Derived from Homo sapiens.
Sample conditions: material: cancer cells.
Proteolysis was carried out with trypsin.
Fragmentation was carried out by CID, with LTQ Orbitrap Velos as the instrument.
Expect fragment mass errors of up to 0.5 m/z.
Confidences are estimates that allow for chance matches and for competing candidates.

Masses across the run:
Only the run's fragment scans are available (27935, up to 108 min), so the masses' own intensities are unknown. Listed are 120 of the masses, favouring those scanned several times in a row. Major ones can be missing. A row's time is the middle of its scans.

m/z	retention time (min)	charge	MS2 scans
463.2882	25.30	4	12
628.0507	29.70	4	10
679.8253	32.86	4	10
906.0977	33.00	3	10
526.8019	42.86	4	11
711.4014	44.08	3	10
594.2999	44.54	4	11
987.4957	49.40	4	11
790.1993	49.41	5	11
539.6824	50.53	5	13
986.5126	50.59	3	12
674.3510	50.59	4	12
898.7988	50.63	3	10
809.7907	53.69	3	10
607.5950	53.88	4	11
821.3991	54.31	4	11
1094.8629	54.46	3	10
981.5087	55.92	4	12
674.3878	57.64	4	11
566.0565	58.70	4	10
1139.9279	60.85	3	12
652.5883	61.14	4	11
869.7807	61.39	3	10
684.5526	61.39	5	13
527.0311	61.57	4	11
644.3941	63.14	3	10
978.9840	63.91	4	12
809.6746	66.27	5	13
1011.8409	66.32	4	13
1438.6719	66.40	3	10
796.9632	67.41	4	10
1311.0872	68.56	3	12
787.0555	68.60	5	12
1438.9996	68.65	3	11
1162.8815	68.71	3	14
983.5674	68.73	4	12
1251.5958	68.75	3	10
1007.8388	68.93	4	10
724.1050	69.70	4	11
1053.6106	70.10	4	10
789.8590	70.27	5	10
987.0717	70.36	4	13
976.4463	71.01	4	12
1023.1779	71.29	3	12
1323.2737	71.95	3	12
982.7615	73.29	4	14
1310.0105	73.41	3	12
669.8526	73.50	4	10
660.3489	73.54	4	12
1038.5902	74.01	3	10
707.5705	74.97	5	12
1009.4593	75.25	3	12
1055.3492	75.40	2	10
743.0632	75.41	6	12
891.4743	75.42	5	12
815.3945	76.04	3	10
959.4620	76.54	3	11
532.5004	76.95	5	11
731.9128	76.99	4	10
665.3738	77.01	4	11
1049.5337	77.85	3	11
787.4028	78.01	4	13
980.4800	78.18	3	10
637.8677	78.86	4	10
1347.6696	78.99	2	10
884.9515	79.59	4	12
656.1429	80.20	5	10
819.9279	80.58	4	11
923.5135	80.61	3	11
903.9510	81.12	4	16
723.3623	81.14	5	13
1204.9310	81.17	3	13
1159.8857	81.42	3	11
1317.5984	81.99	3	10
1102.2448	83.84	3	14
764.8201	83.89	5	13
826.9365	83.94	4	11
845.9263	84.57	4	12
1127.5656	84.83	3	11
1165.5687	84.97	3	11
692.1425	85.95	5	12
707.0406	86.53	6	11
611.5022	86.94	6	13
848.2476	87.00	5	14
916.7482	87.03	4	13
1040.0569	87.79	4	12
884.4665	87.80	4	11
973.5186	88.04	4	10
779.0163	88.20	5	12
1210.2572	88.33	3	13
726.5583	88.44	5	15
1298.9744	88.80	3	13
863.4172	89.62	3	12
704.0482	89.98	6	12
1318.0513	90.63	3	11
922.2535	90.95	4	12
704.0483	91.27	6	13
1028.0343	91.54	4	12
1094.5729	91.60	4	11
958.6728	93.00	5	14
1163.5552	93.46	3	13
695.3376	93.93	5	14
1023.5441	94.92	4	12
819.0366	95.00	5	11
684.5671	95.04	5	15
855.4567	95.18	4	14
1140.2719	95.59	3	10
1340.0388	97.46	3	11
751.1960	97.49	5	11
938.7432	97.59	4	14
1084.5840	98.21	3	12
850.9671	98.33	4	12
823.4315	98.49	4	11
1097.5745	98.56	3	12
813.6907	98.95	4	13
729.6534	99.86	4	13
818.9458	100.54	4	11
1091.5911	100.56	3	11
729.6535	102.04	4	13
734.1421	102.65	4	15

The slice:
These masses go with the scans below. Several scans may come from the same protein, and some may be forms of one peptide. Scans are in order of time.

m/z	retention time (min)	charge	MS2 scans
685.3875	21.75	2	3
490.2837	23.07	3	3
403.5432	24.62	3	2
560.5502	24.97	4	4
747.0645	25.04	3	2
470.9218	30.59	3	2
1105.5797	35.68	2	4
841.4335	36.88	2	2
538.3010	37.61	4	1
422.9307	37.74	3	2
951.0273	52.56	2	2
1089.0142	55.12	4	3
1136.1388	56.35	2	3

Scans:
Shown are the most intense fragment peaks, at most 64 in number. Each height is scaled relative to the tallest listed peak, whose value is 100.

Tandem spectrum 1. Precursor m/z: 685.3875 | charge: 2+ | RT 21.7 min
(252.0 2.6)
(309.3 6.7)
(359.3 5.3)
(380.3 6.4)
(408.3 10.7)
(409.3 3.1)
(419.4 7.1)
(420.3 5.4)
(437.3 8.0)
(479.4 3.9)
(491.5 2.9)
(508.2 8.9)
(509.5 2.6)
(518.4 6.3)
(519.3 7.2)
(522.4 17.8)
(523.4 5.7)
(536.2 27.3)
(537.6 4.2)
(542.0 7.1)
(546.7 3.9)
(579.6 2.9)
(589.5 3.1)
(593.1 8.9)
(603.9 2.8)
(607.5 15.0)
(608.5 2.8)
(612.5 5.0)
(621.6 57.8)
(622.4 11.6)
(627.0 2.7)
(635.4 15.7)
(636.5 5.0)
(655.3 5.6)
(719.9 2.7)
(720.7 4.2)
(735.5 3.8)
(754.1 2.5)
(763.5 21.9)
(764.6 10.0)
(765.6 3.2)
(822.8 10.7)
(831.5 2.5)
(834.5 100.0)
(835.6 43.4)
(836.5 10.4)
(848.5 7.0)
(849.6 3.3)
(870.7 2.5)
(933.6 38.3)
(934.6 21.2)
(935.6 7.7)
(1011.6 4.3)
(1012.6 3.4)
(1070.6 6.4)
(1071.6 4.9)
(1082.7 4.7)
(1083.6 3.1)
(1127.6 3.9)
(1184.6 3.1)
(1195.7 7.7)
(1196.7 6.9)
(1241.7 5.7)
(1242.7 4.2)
Sequence: KGGGHVAQIYAIR [0.99]
Protein: Small ribosomal subunit protein uS9 (RPS16, P62249)
Peak identities: 359.3 = y3, 522.4 = y4, 635.4 = y5, 763.5 = y6, 834.5 = y7, 933.6 = y8, 1070.6 = y9, 1127.6 = y10, 593.1 = y11^2, 1241.7 = y12, 621.6 = y12^2, 437.3 = b5, 607.5 = b7, 735.5 = b8, 848.5 = b9, 1011.6 = b10, 1082.7 = b11, 1195.7 = b12, 419.4 = b5-H2O, 518.4 = b6-H2O, 519.3 = b6-NH3, 831.5 = b9-NH3, 508.2 = a6, 536.2 = b6 or y9^2, 523.4 = y4 13C, 608.5 = b7 13C, 636.5 = y5 13C, 764.6 = y6 13C, 835.6 = y7 13C, 849.6 = b9 13C, 934.6 = y8 13C, 1012.6 = b10 13C, 1071.6 = y9 13C, 1083.6 = b11 13C, 1196.7 = b12 13C, 1242.7 = y12 13C

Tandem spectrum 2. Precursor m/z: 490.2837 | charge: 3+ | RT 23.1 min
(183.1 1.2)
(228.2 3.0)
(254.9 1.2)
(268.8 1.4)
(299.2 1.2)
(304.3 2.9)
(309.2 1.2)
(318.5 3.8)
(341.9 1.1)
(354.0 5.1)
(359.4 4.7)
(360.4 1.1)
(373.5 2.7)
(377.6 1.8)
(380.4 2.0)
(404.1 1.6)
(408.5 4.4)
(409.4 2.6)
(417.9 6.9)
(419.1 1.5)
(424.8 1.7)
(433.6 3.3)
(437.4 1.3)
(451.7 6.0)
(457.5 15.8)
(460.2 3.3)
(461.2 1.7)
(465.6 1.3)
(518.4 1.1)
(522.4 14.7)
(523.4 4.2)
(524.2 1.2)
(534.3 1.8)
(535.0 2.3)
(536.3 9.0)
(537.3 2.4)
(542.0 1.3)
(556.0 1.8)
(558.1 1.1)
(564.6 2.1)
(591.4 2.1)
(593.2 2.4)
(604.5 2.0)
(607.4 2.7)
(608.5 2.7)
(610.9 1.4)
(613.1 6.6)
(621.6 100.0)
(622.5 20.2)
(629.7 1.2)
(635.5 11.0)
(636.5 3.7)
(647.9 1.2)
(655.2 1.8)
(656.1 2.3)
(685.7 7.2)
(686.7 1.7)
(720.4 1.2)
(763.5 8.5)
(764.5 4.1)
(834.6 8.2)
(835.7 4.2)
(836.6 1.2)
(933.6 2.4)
Compared with scan 1, the neutral mass is about 99.07 Da heavier. Shared peaks include that scan's y3, y4, y6, y8 and y12^2. Moved by the same mass: scan 1's b5 to 536.3 (b6 here).
Sequence: VKGGGHVAQIYAIR [0.99]
Protein: Small ribosomal subunit protein uS9 (RPS16, P62249)
Peak identities: 359.4 = y3, 522.4 = y4, 763.5 = y6, 933.6 = y8, 564.6 = y10^2, 621.6 = y12^2, 457.5 = y13^3, 228.2 = b2, 536.3 = b6, 354.0 = b8^2, 591.4 = b12^2, 635.5 = y5 or b7, 834.6 = y7 or b9, 360.4 = y3 13C, 523.4 = y4 13C, 537.3 = b6 13C, 764.5 = y6 13C

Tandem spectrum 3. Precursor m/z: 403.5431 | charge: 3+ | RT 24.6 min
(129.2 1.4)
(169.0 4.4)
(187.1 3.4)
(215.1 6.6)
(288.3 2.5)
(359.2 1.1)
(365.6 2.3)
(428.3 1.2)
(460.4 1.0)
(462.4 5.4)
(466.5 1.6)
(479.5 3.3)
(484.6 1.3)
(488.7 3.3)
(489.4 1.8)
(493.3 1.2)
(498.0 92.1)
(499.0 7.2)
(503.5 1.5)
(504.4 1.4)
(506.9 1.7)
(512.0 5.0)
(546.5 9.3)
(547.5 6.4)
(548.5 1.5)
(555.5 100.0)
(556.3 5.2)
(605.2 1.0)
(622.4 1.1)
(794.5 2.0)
Sequence: VDAETAEKAFK [0.99]
Protein: Immunoglobulin G-binding protein G (spg, P06654, Streptococcus sp.), a common contaminant
Peak identities: 794.5 = y7, 462.4 = y8^2, 498.0 = y9^2, 555.5 = y10^2, 215.1 = b2, 488.7 = y9-H2O^2, 546.5 = y10-H2O^2, 187.1 = a2

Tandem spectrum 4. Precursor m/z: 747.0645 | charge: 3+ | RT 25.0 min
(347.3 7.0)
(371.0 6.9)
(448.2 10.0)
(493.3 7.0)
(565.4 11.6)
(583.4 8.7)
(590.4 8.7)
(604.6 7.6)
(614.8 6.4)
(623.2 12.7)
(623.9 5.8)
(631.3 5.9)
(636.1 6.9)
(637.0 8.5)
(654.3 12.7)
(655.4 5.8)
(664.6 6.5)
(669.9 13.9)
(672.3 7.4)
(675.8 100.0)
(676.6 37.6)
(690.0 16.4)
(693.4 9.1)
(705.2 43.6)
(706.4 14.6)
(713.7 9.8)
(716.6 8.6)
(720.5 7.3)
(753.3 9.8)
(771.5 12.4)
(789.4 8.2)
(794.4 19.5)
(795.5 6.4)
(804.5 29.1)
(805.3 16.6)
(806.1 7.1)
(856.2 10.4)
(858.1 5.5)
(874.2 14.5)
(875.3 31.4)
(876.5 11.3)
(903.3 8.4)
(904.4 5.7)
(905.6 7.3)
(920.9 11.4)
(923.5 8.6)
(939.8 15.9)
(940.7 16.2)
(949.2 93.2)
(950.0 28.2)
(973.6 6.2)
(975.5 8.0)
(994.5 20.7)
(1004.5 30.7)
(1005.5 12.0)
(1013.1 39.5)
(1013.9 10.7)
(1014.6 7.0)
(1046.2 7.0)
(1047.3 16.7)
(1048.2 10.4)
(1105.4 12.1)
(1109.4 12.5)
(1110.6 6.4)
Sequence: TLKGETTTKAVDAETAEKAFK [0.99]
Protein: Immunoglobulin G-binding protein G (spg, P06654, Streptococcus sp.), a common contaminant
Peak identities: 493.3 = y4, 693.4 = y6, 794.4 = y7, 923.5 = y8, 994.5 = y9, 1109.4 = y10, 856.2 = y16^2, 920.9 = y17^2, 949.2 = y18^2, 1013.1 = y19^2, 675.8 = y19^3, 623.2 = b12^2, 874.2 = b17^2, 973.6 = b19^2, 1047.3 = b20^2, 905.6 = y8-H2O, 631.3 = y12-H2O^2, 1014.6 = b10-NH3, 795.5 = y7 13C, 1110.6 = y10 13C

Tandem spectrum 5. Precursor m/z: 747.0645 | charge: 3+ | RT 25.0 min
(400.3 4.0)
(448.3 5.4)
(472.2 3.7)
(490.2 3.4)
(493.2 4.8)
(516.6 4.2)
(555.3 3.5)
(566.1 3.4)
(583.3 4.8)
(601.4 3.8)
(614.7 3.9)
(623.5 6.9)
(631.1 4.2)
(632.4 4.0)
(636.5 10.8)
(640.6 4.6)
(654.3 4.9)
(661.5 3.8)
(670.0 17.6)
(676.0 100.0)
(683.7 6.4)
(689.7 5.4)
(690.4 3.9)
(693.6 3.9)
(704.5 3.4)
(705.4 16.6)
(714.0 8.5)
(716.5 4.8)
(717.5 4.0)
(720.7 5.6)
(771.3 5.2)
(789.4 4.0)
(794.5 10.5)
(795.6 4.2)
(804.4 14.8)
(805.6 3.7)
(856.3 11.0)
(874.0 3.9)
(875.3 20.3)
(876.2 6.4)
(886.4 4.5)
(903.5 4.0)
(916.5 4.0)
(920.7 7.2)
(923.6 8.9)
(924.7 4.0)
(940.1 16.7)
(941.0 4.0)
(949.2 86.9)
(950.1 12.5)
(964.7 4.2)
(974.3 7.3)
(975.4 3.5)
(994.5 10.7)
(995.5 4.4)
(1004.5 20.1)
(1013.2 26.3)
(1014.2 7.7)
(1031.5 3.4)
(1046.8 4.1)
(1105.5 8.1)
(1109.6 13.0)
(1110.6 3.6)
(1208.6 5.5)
Same precursor as scan 4 and at about the same time. Shared peaks include scan 4's y8, y9, y10, y16^2, y17^2, y18^2, y19^2 and y19^3.
Sequence: TLKGETTTKAVDAETAEKAFK [0.99]
Protein: Immunoglobulin G-binding protein G (spg, P06654, Streptococcus sp.), a common contaminant
Peak identities: 693.6 = y6, 794.5 = y7, 923.6 = y8, 994.5 = y9, 1109.6 = y10, 1208.6 = y11, 640.6 = y12^2, 704.5 = y13^2, 856.3 = y16^2, 920.7 = y17^2, 949.2 = y18^2, 1013.2 = y19^2, 676.0 = y19^3, 400.3 = b4, 623.5 = b12^2, 874.0 = b17^2, 940.1 = y18-H2O^2, 804.4 = a8, 795.6 = y7 13C, 924.7 = y8 13C, 995.5 = y9 13C, 1110.6 = y10 13C

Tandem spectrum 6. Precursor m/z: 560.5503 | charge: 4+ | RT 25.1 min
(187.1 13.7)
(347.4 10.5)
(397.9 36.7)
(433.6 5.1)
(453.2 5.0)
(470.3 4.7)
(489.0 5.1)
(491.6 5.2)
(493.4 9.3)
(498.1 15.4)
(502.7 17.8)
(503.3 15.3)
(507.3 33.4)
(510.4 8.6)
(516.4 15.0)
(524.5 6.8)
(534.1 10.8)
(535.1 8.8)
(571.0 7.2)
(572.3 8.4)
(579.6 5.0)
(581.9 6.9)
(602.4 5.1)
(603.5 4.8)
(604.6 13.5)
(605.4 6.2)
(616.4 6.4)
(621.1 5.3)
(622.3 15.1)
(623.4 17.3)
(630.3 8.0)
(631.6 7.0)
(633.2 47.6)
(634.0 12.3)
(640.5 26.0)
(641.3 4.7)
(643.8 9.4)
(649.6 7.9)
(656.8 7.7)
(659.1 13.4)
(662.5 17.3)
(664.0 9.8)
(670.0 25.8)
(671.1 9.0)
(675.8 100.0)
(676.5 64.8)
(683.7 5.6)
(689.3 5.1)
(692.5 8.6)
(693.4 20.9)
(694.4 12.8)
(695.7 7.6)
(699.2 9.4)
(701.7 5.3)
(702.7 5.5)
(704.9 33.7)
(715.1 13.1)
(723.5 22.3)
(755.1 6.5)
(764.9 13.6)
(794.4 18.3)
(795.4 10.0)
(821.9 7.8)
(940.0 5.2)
The same neutral mass as scan 4, in a different charge state and at about the same time. Shared peaks include scan 4's b12^2, y4, y6, y7 and y19^3.
Sequence: TLKGETTTKAVDAETAEKAFK [0.99]
Protein: Immunoglobulin G-binding protein G (spg, P06654, Streptococcus sp.), a common contaminant
Peak identities: 493.4 = y4, 622.3 = y5, 693.4 = y6, 347.4 = y6^2, 794.4 = y7, 397.9 = y7^2, 640.5 = y12^2, 755.1 = y14^2, 633.2 = y18^3, 675.8 = y19^3, 630.3 = b6, 623.4 = b12^2, 659.1 = b13^2, 723.5 = b14^2, 507.3 = b10-H2O^2, 764.9 = b15-H2O^2, 187.1 = a2, 516.4 = b10^2 or b15^3, 795.4 = y7 13C

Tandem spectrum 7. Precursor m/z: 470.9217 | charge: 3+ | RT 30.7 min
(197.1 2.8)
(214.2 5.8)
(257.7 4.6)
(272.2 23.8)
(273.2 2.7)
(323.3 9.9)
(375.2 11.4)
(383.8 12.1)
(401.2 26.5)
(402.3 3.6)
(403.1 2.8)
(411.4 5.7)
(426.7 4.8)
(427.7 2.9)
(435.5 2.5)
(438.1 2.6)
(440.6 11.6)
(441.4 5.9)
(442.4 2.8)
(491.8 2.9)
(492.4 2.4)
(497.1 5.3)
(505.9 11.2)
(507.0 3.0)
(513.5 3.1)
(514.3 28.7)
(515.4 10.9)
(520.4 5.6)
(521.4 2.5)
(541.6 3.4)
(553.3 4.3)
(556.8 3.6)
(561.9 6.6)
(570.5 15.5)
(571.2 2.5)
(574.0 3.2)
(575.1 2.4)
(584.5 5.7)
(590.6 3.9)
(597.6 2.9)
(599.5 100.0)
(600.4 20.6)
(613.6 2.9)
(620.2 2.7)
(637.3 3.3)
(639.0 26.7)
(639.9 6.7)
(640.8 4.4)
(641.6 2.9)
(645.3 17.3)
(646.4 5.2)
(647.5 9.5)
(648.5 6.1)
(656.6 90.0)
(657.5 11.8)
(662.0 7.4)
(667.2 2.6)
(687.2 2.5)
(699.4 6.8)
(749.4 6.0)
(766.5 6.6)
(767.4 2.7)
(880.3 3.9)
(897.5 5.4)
Sequence: VNGRPLEMIEPR [0.99]
Protein: Small ribosomal subunit protein uS9 (RPS16, P62249)
Peak identities: 272.2 = y2, 401.2 = y3, 514.3 = y4, 645.3 = y5, 323.3 = y5^2, 599.5 = y10^2, 656.6 = y11^2, 766.5 = b7, 383.8 = b7^2, 897.5 = b8, 505.9 = b9^2, 570.5 = b10^2, 647.5 = y11-H2O^2, 197.1 = b2-NH3, 402.3 = y3 13C, 515.4 = y4 13C, 646.4 = y5 13C, 767.4 = b7 13C

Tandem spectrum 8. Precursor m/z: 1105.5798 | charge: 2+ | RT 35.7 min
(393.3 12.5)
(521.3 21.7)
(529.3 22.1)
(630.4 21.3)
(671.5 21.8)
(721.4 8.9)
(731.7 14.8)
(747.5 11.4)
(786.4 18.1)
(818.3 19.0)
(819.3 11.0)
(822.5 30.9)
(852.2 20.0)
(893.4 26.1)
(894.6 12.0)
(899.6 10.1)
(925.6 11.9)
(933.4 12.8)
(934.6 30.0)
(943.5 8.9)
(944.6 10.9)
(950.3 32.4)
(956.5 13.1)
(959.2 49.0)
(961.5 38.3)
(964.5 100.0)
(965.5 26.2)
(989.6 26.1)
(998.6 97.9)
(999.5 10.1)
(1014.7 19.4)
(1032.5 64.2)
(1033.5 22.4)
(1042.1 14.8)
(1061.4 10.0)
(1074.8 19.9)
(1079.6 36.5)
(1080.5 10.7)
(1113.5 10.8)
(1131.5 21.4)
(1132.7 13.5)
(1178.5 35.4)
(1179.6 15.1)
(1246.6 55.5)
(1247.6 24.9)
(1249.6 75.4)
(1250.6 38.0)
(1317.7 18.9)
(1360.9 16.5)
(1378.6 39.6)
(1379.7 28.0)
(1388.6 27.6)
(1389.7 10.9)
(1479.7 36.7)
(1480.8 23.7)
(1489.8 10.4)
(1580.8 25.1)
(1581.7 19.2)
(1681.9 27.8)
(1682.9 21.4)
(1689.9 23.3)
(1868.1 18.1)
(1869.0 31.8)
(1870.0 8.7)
Sequence: TLKGETTTEAVDAATAEKVFK [0.99]
Protein: Immunoglobulin G-binding protein G (spg, P06654, Streptococcus sp.), a common contaminant
Peak identities: 393.3 = y3, 521.3 = y4, 721.4 = y6, 822.5 = y7, 893.4 = y8, 964.5 = y9, 1079.6 = y10, 1178.5 = y11, 1249.6 = y12, 1378.6 = y13, 1479.7 = y14, 1580.8 = y15, 1681.9 = y16, 934.6 = y18^2, 998.6 = y19^2, 529.3 = b5, 630.4 = b6, 961.5 = b9, 1032.5 = b10, 1131.5 = b11, 1246.6 = b12, 1317.7 = b13, 1388.6 = b14, 1489.8 = b15, 1689.9 = b17, 959.2 = b19^2, 925.6 = y18-H2O^2, 989.6 = y19-H2O^2, 943.5 = b9-H2O, 1113.5 = b11-H2O, 933.4 = a9, 894.6 = y8 13C, 965.5 = y9 13C, 1033.5 = b10 13C, 1080.5 = y10 13C, 1132.7 = b11 13C, 1179.6 = y11 13C, 1247.6 = b12 13C, 1250.6 = y12 13C, 1379.7 = y13 13C, 1389.7 = b14 13C, 1480.8 = y14 13C, 1581.7 = y15 13C, 1682.9 = y16 13C

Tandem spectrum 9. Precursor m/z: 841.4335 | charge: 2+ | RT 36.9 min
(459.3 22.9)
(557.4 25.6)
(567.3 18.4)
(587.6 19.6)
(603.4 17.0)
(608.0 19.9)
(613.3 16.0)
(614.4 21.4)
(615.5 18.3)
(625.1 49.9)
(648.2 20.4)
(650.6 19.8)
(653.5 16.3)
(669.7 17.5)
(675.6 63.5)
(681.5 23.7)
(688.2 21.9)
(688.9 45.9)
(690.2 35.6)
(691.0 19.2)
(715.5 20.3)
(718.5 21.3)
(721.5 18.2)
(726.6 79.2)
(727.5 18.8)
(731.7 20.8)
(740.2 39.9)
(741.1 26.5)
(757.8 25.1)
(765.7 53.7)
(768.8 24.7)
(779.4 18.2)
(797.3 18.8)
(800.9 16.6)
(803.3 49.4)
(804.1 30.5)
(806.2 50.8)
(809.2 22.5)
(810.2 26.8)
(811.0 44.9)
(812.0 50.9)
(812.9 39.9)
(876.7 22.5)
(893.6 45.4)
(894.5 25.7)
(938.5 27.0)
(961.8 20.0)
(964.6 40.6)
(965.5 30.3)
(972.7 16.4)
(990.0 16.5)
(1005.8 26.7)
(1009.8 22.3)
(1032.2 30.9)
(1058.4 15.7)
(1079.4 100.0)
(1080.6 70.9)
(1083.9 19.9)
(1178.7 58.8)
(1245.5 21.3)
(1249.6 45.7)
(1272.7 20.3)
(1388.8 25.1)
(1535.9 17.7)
Compared with scan 8, the neutral mass is about 528.29 Da lighter. The peaks in common include scan 8's y6, y8, y9, y10, y11 and y12. Moved by the same mass: scan 8's b11 to 603.4 (b6 here), b12 to 718.5 (b7 here).
Sequence: TTTEAVDAATAEKVFK [0.99]
Protein: Immunoglobulin G-binding protein G (spg, P06654, Streptococcus sp.), a common contaminant
Peak identities: 650.6 = y5, 721.5 = y6, 893.6 = y8, 964.6 = y9, 1079.4 = y10, 1178.7 = y11, 1249.6 = y12, 690.2 = y13^2, 603.4 = b6, 718.5 = b7, 1388.8 = b14, 1535.9 = b15, 1272.7 = b13-NH3, 894.5 = y8 13C, 965.5 = y9 13C, 1080.6 = y10 13C

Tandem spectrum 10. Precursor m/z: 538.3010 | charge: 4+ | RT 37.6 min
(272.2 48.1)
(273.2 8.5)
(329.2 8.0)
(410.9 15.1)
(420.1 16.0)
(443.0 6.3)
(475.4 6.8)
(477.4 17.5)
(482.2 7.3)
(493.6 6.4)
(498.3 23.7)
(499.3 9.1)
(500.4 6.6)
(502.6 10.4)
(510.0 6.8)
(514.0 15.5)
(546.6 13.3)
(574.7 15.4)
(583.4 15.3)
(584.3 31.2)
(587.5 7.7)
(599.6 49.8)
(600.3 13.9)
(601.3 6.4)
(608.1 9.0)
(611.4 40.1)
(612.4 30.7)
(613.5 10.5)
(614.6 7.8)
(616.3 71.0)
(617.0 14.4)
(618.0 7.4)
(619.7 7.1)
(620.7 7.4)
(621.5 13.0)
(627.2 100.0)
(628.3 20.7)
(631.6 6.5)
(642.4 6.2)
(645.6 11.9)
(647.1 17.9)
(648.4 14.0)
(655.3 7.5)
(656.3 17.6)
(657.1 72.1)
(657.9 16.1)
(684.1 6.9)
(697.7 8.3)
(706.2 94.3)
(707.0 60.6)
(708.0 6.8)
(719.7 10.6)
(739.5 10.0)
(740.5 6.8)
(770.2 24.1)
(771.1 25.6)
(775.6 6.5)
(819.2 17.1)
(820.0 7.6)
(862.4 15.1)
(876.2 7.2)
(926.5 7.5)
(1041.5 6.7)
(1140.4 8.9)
Relative to scan 7, this peptide measures about 739.43 Da heavier. Recurring here: scan 7's y2, y5 and y10^2.
Sequence: RGNGLIKVN(deam)GRPLEMIEPR [0.50]; RGN(deam)GLIKVNGRPLEMIEPR [0.40]
Localization is not certain.
Protein: Small ribosomal subunit protein uS9 (RPS16, P62249)
Peak identities (top candidate): 272.2 = y2, 645.6 = y5, 599.6 = y10^2, 657.1 = y11^2, 706.2 = y12^2, 498.3 = b5, 611.4 = b6, 739.5 = b7, 420.1 = b8^2, 477.4 = b9^2, 819.2 = b15^2, 546.6 = b15^3, 627.2 = b17^3, 514.0 = y13^3 or y4, 584.3 = b11^2 or b16^3, 499.3 = b5 13C

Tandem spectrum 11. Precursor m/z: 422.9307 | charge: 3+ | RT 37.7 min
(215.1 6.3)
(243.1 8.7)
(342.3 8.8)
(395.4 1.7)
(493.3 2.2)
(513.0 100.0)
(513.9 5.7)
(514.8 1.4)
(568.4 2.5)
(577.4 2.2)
Sequence: LEPVLLLGKER [0.60]
Protein: Small ribosomal subunit protein uS9 (RPS16, P62249), if the peptide is right
Peak identities: 513.0 = y9^2, 342.3 = y9^3, 577.4 = y10^2, 243.1 = b2, 568.4 = y10-H2O^2, 215.1 = a2

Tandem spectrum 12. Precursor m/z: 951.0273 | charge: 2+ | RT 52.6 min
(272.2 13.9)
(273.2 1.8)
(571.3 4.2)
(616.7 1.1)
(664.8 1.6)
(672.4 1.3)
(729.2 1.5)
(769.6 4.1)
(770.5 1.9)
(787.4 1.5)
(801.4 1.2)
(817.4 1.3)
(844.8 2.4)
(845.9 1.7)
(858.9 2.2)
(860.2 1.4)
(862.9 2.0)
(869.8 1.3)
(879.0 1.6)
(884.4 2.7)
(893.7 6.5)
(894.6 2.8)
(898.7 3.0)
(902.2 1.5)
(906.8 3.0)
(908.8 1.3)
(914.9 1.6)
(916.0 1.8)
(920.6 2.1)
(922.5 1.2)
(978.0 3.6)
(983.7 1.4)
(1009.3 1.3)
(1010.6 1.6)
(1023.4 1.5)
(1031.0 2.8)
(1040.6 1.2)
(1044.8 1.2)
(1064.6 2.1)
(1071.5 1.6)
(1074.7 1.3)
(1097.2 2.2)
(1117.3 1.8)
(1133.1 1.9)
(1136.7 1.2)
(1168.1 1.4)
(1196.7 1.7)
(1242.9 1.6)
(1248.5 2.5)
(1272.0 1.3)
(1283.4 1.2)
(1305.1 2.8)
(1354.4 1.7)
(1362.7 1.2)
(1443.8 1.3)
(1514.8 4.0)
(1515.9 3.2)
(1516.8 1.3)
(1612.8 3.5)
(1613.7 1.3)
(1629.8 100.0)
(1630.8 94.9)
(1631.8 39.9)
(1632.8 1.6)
Sequence: DILIQYDRTLLVADPR [0.90]
Protein: Small ribosomal subunit protein uS9 (RPS16, P62249)
Peak identities: 272.2 = y2, 884.4 = y8, 893.7 = y15^2, 1514.8 = b13, 1629.8 = b14, 1612.8 = b14-NH3, 1515.9 = b13 13C, 1613.7 = b14-NH3 13C, 1630.8 = b14 13C

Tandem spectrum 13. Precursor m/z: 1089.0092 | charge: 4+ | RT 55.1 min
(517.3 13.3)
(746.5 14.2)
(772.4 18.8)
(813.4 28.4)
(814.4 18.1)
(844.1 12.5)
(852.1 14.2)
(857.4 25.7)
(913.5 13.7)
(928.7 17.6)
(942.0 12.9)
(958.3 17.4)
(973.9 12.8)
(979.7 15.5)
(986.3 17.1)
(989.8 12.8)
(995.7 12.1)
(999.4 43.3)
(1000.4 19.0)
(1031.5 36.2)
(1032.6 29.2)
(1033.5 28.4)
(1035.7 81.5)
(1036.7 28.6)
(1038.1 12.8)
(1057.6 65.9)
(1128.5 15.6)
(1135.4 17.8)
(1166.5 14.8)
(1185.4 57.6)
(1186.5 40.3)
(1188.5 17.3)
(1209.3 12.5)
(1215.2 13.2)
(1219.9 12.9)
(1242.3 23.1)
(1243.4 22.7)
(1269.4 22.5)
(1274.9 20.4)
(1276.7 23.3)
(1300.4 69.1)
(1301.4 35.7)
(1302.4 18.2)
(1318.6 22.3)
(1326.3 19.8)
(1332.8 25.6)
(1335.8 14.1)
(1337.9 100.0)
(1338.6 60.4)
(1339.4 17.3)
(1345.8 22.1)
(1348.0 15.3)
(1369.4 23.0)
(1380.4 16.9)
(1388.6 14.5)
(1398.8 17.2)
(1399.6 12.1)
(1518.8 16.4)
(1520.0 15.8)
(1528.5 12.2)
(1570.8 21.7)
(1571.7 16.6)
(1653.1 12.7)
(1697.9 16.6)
Sequence: TLKGETTTEAVDAATAEKVFKQYANDNGVDGEWTYDDATK [0.99]
Protein: Immunoglobulin G-binding protein G (spg, P06654, Streptococcus sp.), a common contaminant
Peak identities: 813.4 = y7, 999.4 = y8, 1128.5 = y9, 1185.4 = y10, 1300.4 = y11, 1570.8 = y14, 1332.8 = y23^2, 1337.9 = y37^3, 1388.6 = b14, 928.7 = b26^3, 1345.8 = b37^3, 1369.4 = b38^3, 1242.3 = b23^2 or y34^3, 814.4 = y7 13C, 1000.4 = y8 13C, 1186.5 = y10 13C, 1301.4 = y11 13C, 1571.7 = y14 13C

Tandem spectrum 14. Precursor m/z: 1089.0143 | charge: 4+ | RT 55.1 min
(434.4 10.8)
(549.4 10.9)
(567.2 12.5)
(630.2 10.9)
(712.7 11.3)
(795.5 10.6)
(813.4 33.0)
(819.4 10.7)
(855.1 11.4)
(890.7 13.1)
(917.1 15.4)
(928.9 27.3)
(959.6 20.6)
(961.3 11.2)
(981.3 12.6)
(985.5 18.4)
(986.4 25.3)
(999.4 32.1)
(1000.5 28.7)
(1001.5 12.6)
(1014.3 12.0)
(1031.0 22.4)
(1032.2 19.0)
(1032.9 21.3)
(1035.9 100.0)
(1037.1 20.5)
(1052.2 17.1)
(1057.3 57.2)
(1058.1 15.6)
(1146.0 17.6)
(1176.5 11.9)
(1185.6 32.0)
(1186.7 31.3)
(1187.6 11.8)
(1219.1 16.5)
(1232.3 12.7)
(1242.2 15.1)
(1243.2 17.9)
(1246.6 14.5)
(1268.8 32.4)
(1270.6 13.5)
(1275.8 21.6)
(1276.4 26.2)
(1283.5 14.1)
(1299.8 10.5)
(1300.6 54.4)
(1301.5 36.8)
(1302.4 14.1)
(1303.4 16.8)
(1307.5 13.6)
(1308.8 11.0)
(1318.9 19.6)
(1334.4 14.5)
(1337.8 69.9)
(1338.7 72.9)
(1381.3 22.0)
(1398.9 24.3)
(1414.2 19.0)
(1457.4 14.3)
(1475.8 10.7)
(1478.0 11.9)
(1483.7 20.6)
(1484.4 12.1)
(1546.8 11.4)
The same precursor as scan 13 and at about the same time. Recurring here: scan 13's y7, y8, y10, y11 and y37^3.
Sequence: TLKGETTTEAVDAATAEKVFKQYANDNGVDGEWTYDDATK [0.99]
Protein: Immunoglobulin G-binding protein G (spg, P06654, Streptococcus sp.), a common contaminant
Peak identities: 549.4 = y5, 813.4 = y7, 999.4 = y8, 1185.6 = y10, 1300.6 = y11, 1219.1 = y21^2, 1268.8 = y22^2, 1318.9 = y36^3, 1337.8 = y37^3, 1246.6 = b12, 1032.9 = b20^2, 1478.0 = b28^2, 1057.3 = b30^3, 1283.5 = y11-NH3, 1299.8 = b13-H2O, 1242.2 = b23^2 or y34^3, 1301.5 = y11 13C

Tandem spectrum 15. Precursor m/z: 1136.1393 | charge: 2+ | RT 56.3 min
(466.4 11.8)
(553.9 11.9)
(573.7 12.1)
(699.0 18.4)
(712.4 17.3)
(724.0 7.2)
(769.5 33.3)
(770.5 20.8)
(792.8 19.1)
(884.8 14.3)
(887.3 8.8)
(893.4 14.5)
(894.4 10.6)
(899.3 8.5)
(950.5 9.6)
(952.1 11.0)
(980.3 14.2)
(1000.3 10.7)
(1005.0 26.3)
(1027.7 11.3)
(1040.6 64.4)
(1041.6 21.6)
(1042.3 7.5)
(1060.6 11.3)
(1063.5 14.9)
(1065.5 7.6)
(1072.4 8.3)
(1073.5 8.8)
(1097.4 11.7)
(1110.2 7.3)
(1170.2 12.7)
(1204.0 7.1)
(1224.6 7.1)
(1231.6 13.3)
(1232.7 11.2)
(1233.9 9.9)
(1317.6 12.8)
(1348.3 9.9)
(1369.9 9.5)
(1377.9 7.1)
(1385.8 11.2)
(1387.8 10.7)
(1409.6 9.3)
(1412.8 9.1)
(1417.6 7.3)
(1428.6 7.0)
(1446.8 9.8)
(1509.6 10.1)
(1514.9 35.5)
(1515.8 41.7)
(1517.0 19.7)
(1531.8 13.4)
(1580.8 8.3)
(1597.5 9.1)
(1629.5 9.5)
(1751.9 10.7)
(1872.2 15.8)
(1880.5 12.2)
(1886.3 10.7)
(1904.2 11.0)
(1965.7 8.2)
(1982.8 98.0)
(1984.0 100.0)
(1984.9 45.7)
Sequence: EIKDILIQYDRTLLVADPR [0.90]
Protein: Small ribosomal subunit protein uS9 (RPS16, P62249)
Peak identities: 1040.6 = y9, 1446.8 = y12, 724.0 = y12^2, 893.4 = y15^2, 712.4 = b6, 1231.6 = b10, 1387.8 = b11, 1428.6 = y12-H2O, 884.8 = y15-H2O^2 or y8, 1041.6 = y9 13C, 1232.7 = b10 13C

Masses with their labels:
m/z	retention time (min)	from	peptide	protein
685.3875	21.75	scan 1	KGGGHVAQIYAIR	RPS16
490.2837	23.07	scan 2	VKGGGHVAQIYAIR	RPS16
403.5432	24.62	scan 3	VDAETAEKAFK	spg of Streptococcus sp., a contaminant
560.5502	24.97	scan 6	TLKGETTTKAVDAETAEKAFK	spg of Streptococcus sp., a contaminant
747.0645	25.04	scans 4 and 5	TLKGETTTKAVDAETAEKAFK	spg of Streptococcus sp., a contaminant
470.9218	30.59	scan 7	VNGRPLEMIEPR	RPS16
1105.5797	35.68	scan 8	TLKGETTTEAVDAATAEKVFK	spg of Streptococcus sp., a contaminant
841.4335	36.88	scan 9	TTTEAVDAATAEKVFK	spg of Streptococcus sp., a contaminant
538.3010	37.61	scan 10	RGNGLIKVN(deam)GRPLEMIEPR (site uncertain)	RPS16
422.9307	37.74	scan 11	LEPVLLLGKER (uncertain)	RPS16, if the peptide is right
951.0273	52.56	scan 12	DILIQYDRTLLVADPR	RPS16
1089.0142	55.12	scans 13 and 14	TLKGETTTEAVDAATAEKVFKQYANDNGVDGEWTYDDATK	spg of Streptococcus sp., a contaminant
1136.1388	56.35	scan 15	EIKDILIQYDRTLLVADPR	RPS16

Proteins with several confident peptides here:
- Scans 1, 2, 7, 10, 12 and 15: 6 peptides of Small ribosomal subunit protein uS9 (RPS16, P62249). These scans cover residues 27-45, 72-85 and 107-125 of its 146 residues. Scan 11 may belong here too.
- Scans 3, 4, 5, 6, 8, 9, 13 and 14: 5 peptides of Immunoglobulin G-binding protein G (spg, P06654, Streptococcus sp.), a common contaminant. These scans cover residues 237-276 and 307-327 of its 448 residues.